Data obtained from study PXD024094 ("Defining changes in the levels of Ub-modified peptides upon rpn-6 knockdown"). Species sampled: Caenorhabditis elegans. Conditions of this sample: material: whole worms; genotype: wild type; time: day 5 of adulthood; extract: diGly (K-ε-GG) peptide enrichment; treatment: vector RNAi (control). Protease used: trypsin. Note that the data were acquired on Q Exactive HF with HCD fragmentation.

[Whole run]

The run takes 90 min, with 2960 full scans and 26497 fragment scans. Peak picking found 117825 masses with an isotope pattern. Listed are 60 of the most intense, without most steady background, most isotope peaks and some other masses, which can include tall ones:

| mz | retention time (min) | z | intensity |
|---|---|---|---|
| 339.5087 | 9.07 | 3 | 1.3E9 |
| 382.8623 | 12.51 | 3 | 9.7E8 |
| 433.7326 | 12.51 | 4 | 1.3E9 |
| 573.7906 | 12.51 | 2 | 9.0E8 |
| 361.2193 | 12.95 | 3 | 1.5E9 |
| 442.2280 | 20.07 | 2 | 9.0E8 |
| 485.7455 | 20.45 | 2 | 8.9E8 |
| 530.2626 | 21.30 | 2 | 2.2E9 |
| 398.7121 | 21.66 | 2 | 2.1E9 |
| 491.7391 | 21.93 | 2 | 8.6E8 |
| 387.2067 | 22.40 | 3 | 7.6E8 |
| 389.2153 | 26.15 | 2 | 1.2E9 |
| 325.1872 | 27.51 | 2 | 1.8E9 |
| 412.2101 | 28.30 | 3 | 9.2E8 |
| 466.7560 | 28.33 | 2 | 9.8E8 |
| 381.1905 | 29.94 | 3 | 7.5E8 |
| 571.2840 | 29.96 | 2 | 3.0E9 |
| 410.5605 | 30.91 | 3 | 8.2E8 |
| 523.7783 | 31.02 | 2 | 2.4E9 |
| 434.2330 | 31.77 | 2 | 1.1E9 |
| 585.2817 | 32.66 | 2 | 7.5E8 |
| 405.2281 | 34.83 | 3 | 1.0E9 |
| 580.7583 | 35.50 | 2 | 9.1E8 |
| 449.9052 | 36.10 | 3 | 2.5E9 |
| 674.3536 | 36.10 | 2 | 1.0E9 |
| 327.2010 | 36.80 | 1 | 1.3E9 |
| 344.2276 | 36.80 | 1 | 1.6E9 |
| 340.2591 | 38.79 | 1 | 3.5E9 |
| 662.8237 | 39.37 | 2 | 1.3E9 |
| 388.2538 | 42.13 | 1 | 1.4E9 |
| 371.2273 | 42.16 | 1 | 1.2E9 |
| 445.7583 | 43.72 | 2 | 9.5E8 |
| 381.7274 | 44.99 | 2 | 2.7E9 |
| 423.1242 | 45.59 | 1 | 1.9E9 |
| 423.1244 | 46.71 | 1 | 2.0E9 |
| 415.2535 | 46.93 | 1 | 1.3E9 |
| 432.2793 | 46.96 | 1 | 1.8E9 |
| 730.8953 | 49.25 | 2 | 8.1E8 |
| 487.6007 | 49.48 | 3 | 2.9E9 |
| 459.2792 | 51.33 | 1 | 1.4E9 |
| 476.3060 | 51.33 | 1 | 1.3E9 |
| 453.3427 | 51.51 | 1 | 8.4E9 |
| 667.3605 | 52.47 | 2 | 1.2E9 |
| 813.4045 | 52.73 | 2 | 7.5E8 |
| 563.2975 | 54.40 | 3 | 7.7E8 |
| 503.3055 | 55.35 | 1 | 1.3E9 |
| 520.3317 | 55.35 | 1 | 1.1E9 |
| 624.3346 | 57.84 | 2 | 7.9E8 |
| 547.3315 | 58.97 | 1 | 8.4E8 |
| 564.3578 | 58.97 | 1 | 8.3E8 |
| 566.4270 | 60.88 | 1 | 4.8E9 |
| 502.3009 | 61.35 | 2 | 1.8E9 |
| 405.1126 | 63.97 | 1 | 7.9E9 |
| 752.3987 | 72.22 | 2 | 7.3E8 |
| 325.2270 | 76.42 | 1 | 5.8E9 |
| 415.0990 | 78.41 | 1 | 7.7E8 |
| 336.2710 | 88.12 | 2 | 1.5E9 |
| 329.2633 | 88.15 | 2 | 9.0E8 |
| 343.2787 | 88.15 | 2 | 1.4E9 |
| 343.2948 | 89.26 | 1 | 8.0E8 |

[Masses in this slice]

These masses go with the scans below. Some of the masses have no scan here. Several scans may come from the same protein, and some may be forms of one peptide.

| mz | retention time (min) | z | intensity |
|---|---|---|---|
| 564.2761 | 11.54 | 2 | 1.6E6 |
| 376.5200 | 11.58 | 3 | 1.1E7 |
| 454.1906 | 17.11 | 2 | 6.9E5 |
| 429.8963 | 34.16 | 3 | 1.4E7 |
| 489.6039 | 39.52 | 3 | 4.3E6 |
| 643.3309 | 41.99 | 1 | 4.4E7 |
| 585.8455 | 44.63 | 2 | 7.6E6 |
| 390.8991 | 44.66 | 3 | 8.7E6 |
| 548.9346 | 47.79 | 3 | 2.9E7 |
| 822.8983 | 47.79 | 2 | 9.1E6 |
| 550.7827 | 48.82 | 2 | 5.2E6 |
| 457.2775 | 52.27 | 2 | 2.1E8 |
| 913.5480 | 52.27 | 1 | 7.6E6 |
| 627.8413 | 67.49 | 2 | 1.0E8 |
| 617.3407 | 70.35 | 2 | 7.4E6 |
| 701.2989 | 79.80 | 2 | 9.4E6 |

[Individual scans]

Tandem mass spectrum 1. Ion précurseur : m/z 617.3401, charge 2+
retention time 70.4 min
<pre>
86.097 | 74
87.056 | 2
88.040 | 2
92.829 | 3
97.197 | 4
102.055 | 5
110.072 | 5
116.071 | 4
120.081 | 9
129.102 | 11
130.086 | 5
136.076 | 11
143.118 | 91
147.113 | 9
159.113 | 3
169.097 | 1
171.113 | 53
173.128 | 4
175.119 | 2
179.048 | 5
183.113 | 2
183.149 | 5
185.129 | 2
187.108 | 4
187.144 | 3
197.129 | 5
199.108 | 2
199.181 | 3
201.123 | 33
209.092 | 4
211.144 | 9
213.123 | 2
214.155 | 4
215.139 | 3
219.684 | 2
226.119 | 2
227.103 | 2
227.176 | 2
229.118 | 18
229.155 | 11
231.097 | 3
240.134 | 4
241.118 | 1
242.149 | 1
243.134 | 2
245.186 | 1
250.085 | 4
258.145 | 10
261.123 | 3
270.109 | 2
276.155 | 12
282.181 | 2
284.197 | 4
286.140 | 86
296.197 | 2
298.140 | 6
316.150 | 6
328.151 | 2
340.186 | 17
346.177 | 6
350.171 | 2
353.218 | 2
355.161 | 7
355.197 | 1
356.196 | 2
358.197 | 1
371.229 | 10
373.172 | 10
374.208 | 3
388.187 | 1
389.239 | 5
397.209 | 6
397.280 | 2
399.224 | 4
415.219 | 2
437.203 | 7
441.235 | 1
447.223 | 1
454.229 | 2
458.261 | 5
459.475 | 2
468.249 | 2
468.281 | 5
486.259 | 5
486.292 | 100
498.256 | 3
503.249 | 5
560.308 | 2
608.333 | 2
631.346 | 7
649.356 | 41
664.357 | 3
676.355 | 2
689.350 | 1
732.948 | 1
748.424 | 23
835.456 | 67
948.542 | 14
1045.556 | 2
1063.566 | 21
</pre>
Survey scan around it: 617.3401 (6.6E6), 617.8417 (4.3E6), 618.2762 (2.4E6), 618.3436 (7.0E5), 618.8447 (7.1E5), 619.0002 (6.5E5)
Interpreted peaks:
147.113 y1 +K
276.155 y2 +E
389.239 y3 +L
486.292 y4 +P
649.356 y5 +Y
748.424 y6 +V
835.456 y7 +S
948.542 y8 +L
1063.566 y9 +D
171.113 b2 +GL
286.140 b3 +D
399.224 b4 +L
486.259 b5 +S
129.102 y1-H2O
130.086 y1-NH3
371.229 y3-H2O
468.281 y4-H2O
631.346 y5-H2O
1045.556 y9-H2O
468.249 b5-H2O
143.118 a2
258.145 a3
458.261 a5
608.333 parent-H2O++
159.113 int(SV-CO)
169.097 int(SV-H2O)
173.128 int(LS-CO)
183.113 int(LS-H2O)
183.149 int(PL-CO)
187.108 int(SV)
201.123 int(LS)
211.144 int(PL)
215.139 int(LE-CO)
229.118 int(LD)
243.134 int(LE)
261.123 int(YP)
298.140 int(DLS-H2O)
316.150 int(DLS)
340.186 int(PLE)
350.171 int(SVY)
374.208 int(YPL)
415.219 int(DLSV)
447.223 int(SVYP)
503.249 int(YPLE)
86.097 L/I immonium
88.040 D immonium
102.055 E immonium
136.076 Y immonium
Proposed peptides:
- GLDLSVYPLEK	0.99
Protein: Vitellogenin-6 (vit-6, P18948)

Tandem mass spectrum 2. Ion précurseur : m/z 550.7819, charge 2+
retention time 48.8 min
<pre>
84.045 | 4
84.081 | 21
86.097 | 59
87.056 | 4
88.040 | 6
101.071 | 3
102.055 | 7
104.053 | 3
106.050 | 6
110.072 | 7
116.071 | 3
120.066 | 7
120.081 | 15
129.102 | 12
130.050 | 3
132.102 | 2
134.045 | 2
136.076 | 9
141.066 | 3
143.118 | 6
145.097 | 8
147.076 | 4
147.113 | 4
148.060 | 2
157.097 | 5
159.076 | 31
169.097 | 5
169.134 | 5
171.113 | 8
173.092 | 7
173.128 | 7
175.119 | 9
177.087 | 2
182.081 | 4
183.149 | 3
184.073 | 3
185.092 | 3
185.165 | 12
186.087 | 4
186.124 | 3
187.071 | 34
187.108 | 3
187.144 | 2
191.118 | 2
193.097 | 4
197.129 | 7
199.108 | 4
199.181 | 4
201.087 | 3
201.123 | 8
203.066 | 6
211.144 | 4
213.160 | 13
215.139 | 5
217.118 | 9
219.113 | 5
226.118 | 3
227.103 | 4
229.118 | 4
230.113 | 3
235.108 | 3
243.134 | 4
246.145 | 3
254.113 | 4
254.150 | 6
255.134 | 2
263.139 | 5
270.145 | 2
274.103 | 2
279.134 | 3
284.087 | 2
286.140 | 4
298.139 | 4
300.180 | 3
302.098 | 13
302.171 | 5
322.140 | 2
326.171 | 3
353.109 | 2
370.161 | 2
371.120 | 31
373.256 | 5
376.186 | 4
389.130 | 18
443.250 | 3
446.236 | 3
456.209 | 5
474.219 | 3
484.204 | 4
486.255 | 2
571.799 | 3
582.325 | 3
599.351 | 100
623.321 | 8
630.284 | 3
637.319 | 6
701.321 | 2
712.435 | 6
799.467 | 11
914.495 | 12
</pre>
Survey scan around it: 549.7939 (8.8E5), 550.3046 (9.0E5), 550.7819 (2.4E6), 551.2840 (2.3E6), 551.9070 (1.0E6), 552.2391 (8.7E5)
Interpreted peaks:
175.119 y1 +R
373.256 y3 +VV
599.351 y5 +PE
300.180 y5++
712.435 y6 +I
799.467 y7 +S
914.495 y8 +D
187.071 b2 +DA
302.098 b3 +D
389.130 b4 +S
582.325 y5-NH3
284.087 b3-H2O
371.120 b4-H2O
484.204 b5-H2O
88.040 a1
159.076 a2
274.103 a3
173.128 int(SI-CO)
183.149 int(IP-CO)
199.108 int(PE-CO)
201.123 int(SI)
203.066 int(DS)
211.144 int(IP)
227.103 int(PE)
229.118 int(EV)
326.171 int(PEV)
84.045 E-H2O immonium
86.097 L/I immonium
102.055 E immonium
Proposed peptides:
- DADSIPEVVR	0.99
Protein: Vitellogenin-6 (vit-6, P18948)

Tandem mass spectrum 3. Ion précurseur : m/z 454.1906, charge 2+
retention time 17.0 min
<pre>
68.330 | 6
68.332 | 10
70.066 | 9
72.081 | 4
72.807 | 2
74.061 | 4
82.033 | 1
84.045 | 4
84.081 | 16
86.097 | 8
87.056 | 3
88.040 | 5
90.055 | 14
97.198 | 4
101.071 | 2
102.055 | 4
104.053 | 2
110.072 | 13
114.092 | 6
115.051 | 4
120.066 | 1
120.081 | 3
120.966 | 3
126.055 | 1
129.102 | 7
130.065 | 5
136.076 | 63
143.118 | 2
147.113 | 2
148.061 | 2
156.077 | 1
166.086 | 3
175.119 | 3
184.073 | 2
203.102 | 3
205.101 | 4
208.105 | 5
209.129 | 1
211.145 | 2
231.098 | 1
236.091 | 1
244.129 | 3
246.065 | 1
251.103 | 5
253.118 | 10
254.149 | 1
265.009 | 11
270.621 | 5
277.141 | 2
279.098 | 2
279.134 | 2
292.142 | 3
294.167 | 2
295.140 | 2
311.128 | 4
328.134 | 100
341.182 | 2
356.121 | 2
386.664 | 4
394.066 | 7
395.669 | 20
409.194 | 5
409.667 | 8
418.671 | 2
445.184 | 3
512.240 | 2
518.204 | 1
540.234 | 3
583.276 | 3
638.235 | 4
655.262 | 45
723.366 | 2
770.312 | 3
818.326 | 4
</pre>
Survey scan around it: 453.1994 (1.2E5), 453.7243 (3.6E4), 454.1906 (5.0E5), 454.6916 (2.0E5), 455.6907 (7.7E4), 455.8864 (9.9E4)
Interpreted peaks:
90.055 y1 +A
253.118 y2 +Y
770.312 y6
294.167 b2 +HR
409.194 b3 +D
540.234 b4 +M
270.621 b4++
655.262 b5 +D
328.134 b5++
818.326 b6 +Y
409.667 b6++
277.141 b2-NH3
638.235 b5-NH3
512.240 a4
445.184 parent-H2O++
251.103 int(DY-CO)
279.098 int(DY)
518.204 int(RDMD)
88.040 D immonium
104.053 M immonium
110.072 H immonium
136.076 Y immonium
Proposed peptides:
- HRDMDYA	0.98
Protein: Vitellogenin-6 (vit-6, P18948)

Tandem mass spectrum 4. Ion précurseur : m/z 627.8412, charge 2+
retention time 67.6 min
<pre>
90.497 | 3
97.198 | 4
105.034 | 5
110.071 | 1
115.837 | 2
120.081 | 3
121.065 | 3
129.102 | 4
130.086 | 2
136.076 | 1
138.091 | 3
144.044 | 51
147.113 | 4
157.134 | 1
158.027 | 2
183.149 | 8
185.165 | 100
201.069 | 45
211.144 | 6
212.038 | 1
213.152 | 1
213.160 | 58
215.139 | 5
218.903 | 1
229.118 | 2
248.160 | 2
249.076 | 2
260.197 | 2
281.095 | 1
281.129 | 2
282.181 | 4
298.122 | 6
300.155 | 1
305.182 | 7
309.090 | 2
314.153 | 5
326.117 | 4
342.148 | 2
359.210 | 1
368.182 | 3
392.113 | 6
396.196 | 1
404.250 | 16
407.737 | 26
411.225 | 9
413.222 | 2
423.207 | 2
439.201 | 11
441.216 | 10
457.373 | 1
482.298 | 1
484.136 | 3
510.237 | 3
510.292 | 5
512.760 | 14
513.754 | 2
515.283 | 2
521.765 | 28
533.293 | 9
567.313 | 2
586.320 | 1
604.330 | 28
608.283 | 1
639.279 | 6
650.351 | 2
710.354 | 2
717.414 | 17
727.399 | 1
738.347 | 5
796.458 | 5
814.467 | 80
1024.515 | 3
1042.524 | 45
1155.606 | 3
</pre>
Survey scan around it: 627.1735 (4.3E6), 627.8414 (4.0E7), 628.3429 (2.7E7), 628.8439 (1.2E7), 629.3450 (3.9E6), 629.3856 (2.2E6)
Interpreted peaks:
147.113 y1 +K
248.160 y2 +T
305.182 y3 +G
404.250 y4 +V
533.293 y5 +E
604.330 y6 +A
717.414 y7 +I
359.210 y7++
814.467 y8 +P
407.737 y8++
1042.524 y9 +C[Nethylmaleimide]
521.765 y9++
1155.606 y10 +I
213.160 b2 +VI
441.216 b3 +C[Nethylmaleimide]
129.102 y1-H2O
130.086 y1-NH3
515.283 y5-H2O
586.320 y6-H2O
796.458 y8-H2O
1024.515 y9-H2O
512.760 y9-H2O++
423.207 b3-H2O
185.165 a2
413.222 a3
183.149 int(PI-CO)
211.144 int(PI)
229.118 int(EV)
282.181 int(PIA)
298.122 int(C[Nethylmaleimide]P-CO)
300.155 int(AEV)
314.153 int(IC[Nethylmaleimide]-CO)
326.117 int(C[Nethylmaleimide]P)
342.148 int(IC[Nethylmaleimide])
411.225 int(PIAE)
439.201 int(IC[Nethylmaleimide]P)
510.237 int(C[Nethylmaleimide]PIA)
510.292 int(PIAEV)
567.313 int(PIAEVG)
Proposed peptides:
- VIC[Nethylmaleimide]PIAEVGTK	0.99
Protein: Vitellogenin-6 (vit-6, P18948)

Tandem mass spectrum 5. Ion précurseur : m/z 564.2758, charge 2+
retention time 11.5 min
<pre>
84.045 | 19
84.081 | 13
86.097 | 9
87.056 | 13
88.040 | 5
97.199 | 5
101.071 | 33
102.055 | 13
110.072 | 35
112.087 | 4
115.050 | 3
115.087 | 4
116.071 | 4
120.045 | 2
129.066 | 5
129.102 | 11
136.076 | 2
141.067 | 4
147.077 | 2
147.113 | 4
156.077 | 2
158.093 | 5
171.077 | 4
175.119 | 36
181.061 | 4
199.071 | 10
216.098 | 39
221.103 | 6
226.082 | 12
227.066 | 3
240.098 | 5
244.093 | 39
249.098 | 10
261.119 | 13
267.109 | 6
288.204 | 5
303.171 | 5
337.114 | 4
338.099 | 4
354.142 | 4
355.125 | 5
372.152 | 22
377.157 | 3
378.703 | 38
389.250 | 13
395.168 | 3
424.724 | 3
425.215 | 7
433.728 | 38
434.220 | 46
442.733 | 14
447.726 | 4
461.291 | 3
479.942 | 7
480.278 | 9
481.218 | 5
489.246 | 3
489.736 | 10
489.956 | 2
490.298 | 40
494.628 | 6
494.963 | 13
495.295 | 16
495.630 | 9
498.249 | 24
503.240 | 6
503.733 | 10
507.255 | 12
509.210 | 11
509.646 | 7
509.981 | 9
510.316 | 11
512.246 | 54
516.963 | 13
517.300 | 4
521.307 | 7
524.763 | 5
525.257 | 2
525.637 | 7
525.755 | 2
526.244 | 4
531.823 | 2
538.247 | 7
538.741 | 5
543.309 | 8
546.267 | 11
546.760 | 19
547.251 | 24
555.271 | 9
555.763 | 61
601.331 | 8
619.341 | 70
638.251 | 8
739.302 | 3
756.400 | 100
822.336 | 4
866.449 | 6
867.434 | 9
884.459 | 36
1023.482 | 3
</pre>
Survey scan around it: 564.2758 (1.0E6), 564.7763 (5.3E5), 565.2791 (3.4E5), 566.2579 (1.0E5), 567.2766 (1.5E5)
Interpreted peaks:
175.119 y1 +R
288.204 y2 +I
389.250 y3 +T
490.298 y4 +T
619.341 y5 +E
756.400 y6 +H
378.703 y6++
884.459 y7 +Q
442.733 y7++
507.255 y8++ +E
244.093 b2 +NE
372.152 b3 +Q
509.210 b4 +H
638.251 b5 +E
739.302 b6 +T
158.093 y1-NH3
601.331 y5-H2O
866.449 y7-H2O
867.434 y7-NH3
433.728 y7-H2O++
434.220 y7-NH3++
498.249 y8-H2O++
226.082 b2-H2O
227.066 b2-NH3
354.142 b3-H2O
355.125 b3-NH3
822.336 b7-H2O
87.056 a1
216.098 a2
481.218 a4
555.271 parent-H2O++
555.763 parent-NH3++
249.098 int(HE-H2O)
267.109 int(HE)
377.157 int(EQH-H2O)
395.168 int(EQH)
84.045 E-H2O immonium
86.097 L/I immonium
101.071 Q immonium
102.055 E immonium
110.072 H immonium
112.087 R-NH3 immonium
Proposed peptides:
- NEQHETTIR	0.99
Protein: Vitellogenin-6 (vit-6, P18948)

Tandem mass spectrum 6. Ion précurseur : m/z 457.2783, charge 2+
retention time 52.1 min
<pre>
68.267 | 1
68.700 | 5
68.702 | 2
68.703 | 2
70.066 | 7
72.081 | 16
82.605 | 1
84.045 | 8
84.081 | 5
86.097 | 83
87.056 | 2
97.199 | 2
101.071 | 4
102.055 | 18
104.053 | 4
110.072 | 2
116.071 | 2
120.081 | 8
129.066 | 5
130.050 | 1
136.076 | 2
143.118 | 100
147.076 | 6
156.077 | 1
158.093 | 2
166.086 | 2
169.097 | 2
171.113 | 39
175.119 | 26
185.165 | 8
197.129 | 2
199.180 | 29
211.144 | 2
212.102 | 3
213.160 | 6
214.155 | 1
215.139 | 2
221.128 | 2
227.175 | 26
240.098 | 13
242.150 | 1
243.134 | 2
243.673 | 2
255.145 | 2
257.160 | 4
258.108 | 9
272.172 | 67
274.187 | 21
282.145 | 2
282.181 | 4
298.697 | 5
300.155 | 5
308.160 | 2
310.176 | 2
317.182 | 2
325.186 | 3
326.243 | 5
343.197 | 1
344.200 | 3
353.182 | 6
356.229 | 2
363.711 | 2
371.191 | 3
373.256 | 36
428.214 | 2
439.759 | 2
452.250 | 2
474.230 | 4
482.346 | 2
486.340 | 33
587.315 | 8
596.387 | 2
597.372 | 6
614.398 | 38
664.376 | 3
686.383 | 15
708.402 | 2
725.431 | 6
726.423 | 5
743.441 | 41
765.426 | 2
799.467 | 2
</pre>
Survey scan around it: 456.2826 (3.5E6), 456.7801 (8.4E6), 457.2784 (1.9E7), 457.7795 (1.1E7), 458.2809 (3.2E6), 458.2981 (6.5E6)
Interpreted peaks:
175.119 y1 +R
274.187 y2 +V
373.256 y3 +V
486.340 y4 +I
243.673 y4++
614.398 y5 +Q
743.441 y6 +E
171.113 b2 +GL
300.155 b3 +E
428.214 b4 +Q
158.093 y1-NH3
257.160 y2-NH3
356.229 y3-NH3
597.372 y5-NH3
725.431 y6-H2O
363.711 y6-NH3++
282.145 b3-H2O
143.118 a2
185.165 int(IV-CO)
213.160 int(IV)
214.155 int(QI-CO)
215.139 int(LE-CO)
240.098 int(EQ-H2O)
242.150 int(QI)
243.134 int(LE)
258.108 int(EQ)
353.182 int(LEQ-H2O)
371.191 int(LEQ)
72.081 V immonium
84.045 E-H2O immonium
86.097 L/I immonium
101.071 Q immonium
102.055 E immonium
Proposed peptides:
- GLEQIVVR	0.99
Protein: Vitellogenin-6 (vit-6, P18948)

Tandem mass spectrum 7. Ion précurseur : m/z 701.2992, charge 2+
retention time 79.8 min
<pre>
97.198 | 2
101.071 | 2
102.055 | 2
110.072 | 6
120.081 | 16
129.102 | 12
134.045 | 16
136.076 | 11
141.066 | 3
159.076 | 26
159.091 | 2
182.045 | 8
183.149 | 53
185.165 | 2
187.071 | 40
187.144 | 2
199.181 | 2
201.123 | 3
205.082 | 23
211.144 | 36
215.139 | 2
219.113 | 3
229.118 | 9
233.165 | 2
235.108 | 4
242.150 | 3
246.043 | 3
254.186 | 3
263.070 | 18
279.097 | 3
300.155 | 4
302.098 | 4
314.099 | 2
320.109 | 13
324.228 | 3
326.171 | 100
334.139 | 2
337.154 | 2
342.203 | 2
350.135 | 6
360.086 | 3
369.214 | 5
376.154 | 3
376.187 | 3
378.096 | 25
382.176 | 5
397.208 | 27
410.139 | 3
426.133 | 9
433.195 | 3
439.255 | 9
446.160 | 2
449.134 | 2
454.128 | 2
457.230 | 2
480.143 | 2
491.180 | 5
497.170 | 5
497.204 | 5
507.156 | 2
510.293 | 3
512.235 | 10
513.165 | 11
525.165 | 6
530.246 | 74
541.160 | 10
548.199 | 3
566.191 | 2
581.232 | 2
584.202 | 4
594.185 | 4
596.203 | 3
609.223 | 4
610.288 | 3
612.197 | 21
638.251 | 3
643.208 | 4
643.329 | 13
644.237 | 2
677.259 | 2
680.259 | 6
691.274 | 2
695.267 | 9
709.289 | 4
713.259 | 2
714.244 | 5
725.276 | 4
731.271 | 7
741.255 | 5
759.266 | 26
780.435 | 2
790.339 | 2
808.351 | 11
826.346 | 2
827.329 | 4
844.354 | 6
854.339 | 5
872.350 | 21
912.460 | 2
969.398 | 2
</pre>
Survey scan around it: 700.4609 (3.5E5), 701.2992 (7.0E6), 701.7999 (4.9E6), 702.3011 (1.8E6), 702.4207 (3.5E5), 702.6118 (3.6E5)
Interpreted peaks:
134.045 y1 +D
205.082 y2 +A
320.109 y3 +D
433.195 y4 +I
530.246 y5 +P
643.329 y6 +L
263.070 b2 +DM[Oxidation]
378.096 b3 +D
541.160 b4 +Y
612.197 b5 +A
759.266 b6 +F
872.350 b7 +L
969.398 b8 +P
187.071 y2-H2O
302.098 y3-H2O
512.235 y5-H2O
314.099 b3-CH4SO
360.086 b3-H2O
548.199 b5-CH4SO
594.185 b5-H2O
695.267 b6-CH4SO
741.255 b6-H2O
808.351 b7-CH4SO
854.339 b7-H2O
513.165 a4
584.202 a5
731.271 a6
844.354 a7
183.149 int(LP-CO)
201.123 int(ID-CO)
211.144 int(LP)
219.113 int(AF)
229.118 int(ID)
235.108 int(YA)
279.097 int(DY)
300.155 int(IDA)
324.228 int(LPI)
326.171 int(PID)
350.135 int(DYA)
382.176 int(YAF)
397.208 int(PIDA)
426.133 int(M[Oxidation]DY)
439.255 int(LPID)
497.170 int(M[Oxidation]DYA)
497.204 int(DYAF)
120.081 F immonium
136.076 Y immonium
Proposed peptides:
- DM[Oxidation]DYAFLPIDAD	0.99
Protein: Vitellogenin-6 (vit-6, P18948)

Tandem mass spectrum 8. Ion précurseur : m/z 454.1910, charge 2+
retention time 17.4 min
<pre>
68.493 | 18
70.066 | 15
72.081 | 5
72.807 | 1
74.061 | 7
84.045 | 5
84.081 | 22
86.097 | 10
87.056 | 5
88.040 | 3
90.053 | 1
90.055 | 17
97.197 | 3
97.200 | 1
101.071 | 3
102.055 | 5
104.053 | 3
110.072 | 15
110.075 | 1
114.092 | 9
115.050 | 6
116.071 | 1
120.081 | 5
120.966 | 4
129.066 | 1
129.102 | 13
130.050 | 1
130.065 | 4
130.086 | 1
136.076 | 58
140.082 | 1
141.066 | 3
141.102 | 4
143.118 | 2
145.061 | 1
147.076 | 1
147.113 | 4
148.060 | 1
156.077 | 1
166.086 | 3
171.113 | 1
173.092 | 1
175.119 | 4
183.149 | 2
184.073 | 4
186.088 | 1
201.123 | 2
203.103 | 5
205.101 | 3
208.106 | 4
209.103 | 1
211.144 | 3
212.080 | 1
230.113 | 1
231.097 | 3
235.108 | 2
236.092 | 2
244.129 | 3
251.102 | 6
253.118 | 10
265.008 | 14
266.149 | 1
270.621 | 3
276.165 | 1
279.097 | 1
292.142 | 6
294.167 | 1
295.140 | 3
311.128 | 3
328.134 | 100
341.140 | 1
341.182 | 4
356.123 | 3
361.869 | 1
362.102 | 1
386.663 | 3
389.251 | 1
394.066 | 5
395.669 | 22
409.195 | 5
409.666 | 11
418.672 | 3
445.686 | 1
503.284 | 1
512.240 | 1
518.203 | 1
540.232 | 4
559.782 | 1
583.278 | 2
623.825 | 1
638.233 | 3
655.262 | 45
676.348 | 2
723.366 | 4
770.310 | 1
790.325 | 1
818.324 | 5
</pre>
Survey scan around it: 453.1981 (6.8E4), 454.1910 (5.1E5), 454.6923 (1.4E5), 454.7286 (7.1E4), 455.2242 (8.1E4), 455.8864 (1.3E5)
Same precursor as scan 3 and at about the same time. Shared peaks include that scan's b4++, b5, b5++, b6, b6++, y1, y2 and y6.
Interpreted peaks:
90.055 y1 +A
253.118 y2 +Y
770.310 y6
294.167 b2 +HR
409.195 b3 +D
540.232 b4 +M
270.621 b4++
655.262 b5 +D
328.134 b5++
818.324 b6 +Y
409.666 b6++
235.108 y2-H2O
638.233 b5-NH3
512.240 a4
790.325 a6
251.102 int(DY-CO)
279.097 int(DY)
362.102 int(DMD)
518.203 int(RDMD)
88.040 D immonium
104.053 M immonium
110.072 H immonium
136.076 Y immonium
Proposed peptides:
- HRDMDYA	0.98
Protein: Vitellogenin-6 (vit-6, P18948)

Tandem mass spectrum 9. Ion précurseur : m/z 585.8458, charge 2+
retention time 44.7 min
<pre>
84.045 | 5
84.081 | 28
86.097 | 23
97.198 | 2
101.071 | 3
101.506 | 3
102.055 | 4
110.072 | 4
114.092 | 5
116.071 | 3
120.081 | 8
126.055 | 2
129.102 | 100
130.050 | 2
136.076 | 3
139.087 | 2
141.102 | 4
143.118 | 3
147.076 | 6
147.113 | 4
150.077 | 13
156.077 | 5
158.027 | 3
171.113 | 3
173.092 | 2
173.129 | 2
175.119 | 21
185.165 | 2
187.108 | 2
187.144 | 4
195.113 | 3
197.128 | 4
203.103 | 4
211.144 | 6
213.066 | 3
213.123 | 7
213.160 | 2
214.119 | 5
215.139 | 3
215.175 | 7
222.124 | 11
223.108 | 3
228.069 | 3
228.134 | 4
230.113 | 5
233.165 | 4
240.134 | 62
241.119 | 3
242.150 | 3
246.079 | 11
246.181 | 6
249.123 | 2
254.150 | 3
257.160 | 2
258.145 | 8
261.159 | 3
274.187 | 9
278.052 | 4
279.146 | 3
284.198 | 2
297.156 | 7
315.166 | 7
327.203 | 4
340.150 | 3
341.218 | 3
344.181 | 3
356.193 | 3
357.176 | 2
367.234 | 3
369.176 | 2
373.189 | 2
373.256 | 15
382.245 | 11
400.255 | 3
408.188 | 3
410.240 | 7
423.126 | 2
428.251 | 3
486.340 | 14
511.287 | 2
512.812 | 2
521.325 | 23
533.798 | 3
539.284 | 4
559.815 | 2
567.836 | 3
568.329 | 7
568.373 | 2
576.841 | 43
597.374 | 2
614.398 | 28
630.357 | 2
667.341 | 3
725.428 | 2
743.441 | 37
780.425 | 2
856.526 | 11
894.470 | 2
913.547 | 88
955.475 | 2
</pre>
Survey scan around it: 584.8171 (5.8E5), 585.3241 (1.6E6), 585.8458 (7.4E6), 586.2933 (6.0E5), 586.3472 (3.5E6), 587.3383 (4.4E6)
Against scan 6, this peptide measures about 257.14 Da heavier. The peaks in common include that scan's y1, y2, y3, y4, y5 and y6. Shifted by that mass: scan 6's b2 to 428.251 (b4 here).
Interpreted peaks:
175.119 y1 +R
274.187 y2 +V
373.256 y3 +V
486.340 y4 +I
614.398 y5 +Q
743.441 y6 +E
856.526 y7 +L
913.547 y8 +G
521.325 y9++ +K
258.145 b2 +EK
315.166 b3 +G
428.251 b4 +L
257.160 y2-NH3
597.374 y5-NH3
725.428 y6-H2O
512.812 y9-NH3++
240.134 b2-H2O
241.119 b2-NH3
297.156 b3-H2O
410.240 b4-H2O
539.284 b5-H2O
667.341 b6-H2O
780.425 b7-H2O
102.055 a1
400.255 a4
576.841 parent-H2O++
143.118 int(GL-CO)
171.113 int(GL)
185.165 int(IV-CO)
213.160 int(IV)
242.150 int(QI)
341.218 int(QIV)
84.045 E-H2O immonium
84.081 K-NH3 immonium
86.097 L/I immonium
101.071 Q immonium
Proposed peptides:
- EKGLEQIVVR	0.99
Protein: Vitellogenin-6 (vit-6, P18948)

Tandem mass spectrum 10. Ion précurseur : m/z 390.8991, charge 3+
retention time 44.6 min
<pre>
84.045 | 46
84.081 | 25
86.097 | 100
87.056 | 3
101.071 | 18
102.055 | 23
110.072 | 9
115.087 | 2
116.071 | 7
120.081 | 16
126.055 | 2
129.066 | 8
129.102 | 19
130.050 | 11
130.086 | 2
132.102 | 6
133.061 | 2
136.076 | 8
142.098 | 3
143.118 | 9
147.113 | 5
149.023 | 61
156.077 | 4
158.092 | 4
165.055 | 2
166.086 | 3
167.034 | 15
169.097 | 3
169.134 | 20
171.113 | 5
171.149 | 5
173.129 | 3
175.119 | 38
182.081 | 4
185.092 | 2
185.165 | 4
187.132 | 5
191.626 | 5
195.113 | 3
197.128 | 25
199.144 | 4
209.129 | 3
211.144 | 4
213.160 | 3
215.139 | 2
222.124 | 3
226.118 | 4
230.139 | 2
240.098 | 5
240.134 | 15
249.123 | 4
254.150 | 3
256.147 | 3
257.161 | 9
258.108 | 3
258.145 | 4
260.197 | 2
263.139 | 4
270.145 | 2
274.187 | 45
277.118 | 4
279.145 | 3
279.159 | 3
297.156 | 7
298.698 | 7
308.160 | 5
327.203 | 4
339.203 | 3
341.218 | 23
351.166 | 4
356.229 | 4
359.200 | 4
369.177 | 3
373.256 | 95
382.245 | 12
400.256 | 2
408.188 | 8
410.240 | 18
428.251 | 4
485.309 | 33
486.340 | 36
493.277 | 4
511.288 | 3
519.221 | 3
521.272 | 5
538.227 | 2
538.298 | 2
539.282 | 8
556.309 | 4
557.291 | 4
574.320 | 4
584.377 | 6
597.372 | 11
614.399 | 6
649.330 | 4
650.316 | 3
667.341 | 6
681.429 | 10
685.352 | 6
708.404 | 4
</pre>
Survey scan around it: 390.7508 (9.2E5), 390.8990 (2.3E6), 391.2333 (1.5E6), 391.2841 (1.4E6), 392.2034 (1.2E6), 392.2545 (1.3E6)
Same neutral mass as scan 9, at another charge and at about the same time. Recurring here: that scan's b2, b4, y1, y2, y3, y4 and y5.
Interpreted peaks:
175.119 y1 +R
274.187 y2 +V
373.256 y3 +V
187.132 y3++
486.340 y4 +I
614.399 y5 +Q
258.145 b2 +EK
428.251 b4 +GL
557.291 b5 +E
685.352 b6 +Q
158.092 y1-NH3
257.161 y2-NH3
356.229 y3-NH3
597.372 y5-NH3
240.134 b2-H2O
297.156 b3-H2O
410.240 b4-H2O
539.282 b5-H2O
270.145 b5-H2O++
667.341 b6-H2O
102.055 a1
400.256 a4
143.118 int(GL-CO)
171.113 int(GL)
171.149 int(VV-CO)
185.165 int(IV-CO)
199.144 int(VV)
213.160 int(IV)
240.098 int(EQ-H2O)
258.108 int(EQ)
341.218 int(QIV)
84.045 E-H2O immonium
84.081 K-NH3 immonium
86.097 L/I immonium
101.071 Q immonium
Proposed peptides:
- EKGLEQIVVR	0.99
Protein: Vitellogenin-6 (vit-6, P18948)

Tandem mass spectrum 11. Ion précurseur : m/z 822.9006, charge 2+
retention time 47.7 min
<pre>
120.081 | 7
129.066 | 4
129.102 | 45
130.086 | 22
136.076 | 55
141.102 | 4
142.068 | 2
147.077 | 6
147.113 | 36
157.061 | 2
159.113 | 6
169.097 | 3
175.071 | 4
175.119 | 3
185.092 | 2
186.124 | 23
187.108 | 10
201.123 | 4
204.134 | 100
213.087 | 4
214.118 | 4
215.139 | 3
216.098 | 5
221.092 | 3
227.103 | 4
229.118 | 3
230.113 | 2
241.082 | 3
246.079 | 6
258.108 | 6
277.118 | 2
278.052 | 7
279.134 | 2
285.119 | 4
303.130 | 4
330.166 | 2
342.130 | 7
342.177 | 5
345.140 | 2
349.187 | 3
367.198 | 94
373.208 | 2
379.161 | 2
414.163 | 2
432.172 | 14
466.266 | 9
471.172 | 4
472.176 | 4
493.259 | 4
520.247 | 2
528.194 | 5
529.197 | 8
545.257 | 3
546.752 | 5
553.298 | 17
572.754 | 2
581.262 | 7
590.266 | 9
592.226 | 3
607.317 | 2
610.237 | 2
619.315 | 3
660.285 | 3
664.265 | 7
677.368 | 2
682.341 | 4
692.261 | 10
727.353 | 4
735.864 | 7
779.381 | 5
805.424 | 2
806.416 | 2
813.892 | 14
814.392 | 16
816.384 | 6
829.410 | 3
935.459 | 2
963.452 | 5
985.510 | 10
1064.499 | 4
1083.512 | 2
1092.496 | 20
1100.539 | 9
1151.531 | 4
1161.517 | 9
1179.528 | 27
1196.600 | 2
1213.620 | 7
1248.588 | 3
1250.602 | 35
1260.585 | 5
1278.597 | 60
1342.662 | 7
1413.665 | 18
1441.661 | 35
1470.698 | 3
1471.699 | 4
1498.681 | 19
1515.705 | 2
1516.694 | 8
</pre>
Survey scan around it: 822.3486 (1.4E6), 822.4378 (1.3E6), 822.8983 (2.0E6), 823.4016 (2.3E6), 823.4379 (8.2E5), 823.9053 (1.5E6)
Interpreted peaks:
147.113 y1 +K
204.134 y2 +G
367.198 y3 +Y
466.266 y4 +V
553.298 y5 +S
682.341 y6 +E
829.410 y7 +F
985.510 y8 +R
493.259 y8++
1100.539 y9 +D
1213.620 y10 +I
607.317 y10++
1342.662 y11 +E
735.864 y12++ +Q
779.381 y13++ +S
175.071 b2 +SS
303.130 b3 +Q
432.172 b4 +E
545.257 b5 +I
660.285 b6 +D
816.384 b7 +R
963.452 b8 +F
1092.496 b9 +E
546.752 b9++
1179.528 b10 +S
590.266 b10++
1278.597 b11 +V
1441.661 b12 +Y
1498.681 b13 +G
129.102 y1-H2O
130.086 y1-NH3
186.124 y2-H2O
187.108 y2-NH3
349.187 y3-H2O
1083.512 y9-NH3
1196.600 y10-NH3
727.353 y12-NH3++
157.061 b2-H2O
285.119 b3-H2O
414.163 b4-H2O
1161.517 b10-H2O
581.262 b10-H2O++
1260.585 b11-H2O
147.077 a2
935.459 a8
1064.499 a9
1151.531 a10
1250.602 a11
1413.665 a12
813.892 parent-H2O++
201.123 int(ID-CO)
216.098 int(SQ)
221.092 int(YG)
229.118 int(ID)
230.113 int(QE-CO)
258.108 int(QE)
277.118 int(FE)
345.140 int(SQE)
120.081 F immonium
136.076 Y immonium
814.392 parent-H2O++ isotope
Proposed peptides:
- SSQEIDRFESVYGK	0.99
Protein: Vitellogenin-6 (vit-6, P18948)

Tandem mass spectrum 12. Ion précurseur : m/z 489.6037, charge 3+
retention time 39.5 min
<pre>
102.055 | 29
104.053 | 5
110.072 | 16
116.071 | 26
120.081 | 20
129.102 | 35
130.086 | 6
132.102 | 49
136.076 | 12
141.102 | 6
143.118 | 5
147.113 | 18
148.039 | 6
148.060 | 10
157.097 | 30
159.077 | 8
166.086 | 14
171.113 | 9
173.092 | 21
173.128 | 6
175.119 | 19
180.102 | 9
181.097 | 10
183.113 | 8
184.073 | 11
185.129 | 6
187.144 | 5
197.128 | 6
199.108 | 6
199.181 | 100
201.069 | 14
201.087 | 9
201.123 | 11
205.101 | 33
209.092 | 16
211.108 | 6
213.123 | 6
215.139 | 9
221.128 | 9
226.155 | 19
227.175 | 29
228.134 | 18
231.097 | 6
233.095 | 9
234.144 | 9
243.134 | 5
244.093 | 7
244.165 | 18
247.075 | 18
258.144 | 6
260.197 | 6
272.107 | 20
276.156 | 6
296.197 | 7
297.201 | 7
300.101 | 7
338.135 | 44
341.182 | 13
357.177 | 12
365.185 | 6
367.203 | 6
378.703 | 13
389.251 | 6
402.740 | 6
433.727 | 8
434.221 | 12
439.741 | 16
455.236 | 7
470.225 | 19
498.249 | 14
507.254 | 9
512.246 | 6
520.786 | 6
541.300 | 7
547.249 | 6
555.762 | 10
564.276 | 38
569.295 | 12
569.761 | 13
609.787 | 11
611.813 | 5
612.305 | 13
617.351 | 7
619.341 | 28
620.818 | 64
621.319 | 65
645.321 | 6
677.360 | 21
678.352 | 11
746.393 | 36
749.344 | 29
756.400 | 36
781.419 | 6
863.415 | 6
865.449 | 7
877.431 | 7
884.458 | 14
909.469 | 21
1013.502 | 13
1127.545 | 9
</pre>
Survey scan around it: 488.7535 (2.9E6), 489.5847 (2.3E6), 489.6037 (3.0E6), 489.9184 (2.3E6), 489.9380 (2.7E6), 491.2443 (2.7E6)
Relative to scan 5, this peptide measures about 339.25 Da heavier. The peaks in common include that scan's y1, y3, y5, y6, y6++, y7 and y8++.
Interpreted peaks:
175.119 y1 +R
389.251 y3 +TI
619.341 y5 +ET
756.400 y6 +H
378.703 y6++
884.458 y7 +Q
1013.502 y8 +E
507.254 y8++
1127.545 y9 +N
564.276 y9++
620.818 y10++ +L
677.360 y11++ +I
227.175 b2 +II
433.727 y7-H2O++
434.221 y7-NH3++
498.249 y8-H2O++
555.762 y9-NH3++
611.813 y10-H2O++
612.305 y10-NH3++
199.181 a2
357.177 int(LNE)
102.055 E immonium
110.072 H immonium
621.319 y10++ isotope
Proposed peptides:
- IILNEQHETTIR	0.99
Protein: Vitellogenin-6 (vit-6, P18948)

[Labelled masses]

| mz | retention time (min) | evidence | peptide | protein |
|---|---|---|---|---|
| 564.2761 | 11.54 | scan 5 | NEQHETTIR | vit-6 |
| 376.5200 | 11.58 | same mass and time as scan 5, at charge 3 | NEQHETTIR | vit-6 |
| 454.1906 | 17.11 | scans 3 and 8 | HRDMDYA | vit-6 |
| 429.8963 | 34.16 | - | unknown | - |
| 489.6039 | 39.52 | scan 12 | IILNEQHETTIR | vit-6 |
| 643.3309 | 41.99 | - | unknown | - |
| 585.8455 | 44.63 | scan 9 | EKGLEQIVVR | vit-6 |
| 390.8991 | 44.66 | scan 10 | EKGLEQIVVR | vit-6 |
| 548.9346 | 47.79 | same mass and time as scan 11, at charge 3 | SSQEIDRFESVYGK | vit-6 |
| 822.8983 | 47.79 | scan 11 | SSQEIDRFESVYGK | vit-6 |
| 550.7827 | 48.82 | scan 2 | DADSIPEVVR | vit-6 |
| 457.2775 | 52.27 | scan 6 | GLEQIVVR | vit-6 |
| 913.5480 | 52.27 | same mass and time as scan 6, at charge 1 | GLEQIVVR | vit-6 |
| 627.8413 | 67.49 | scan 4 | VIC[Nethylmaleimide]PIAEVGTK | vit-6 |
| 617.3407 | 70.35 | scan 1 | GLDLSVYPLEK | vit-6 |
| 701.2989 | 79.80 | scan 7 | DM[Oxidation]DYAFLPIDAD | vit-6 |

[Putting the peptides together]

- Scans 1, 2, 3, 4, 5, 6, 7, 8, 9, 10, 11 and 12: 10 peptides of Vitellogenin-6 (vit-6, P18948). These scans cover residues 547-569, 673-686, 755-764, 805-825 and 922-932 of its 1651 residues.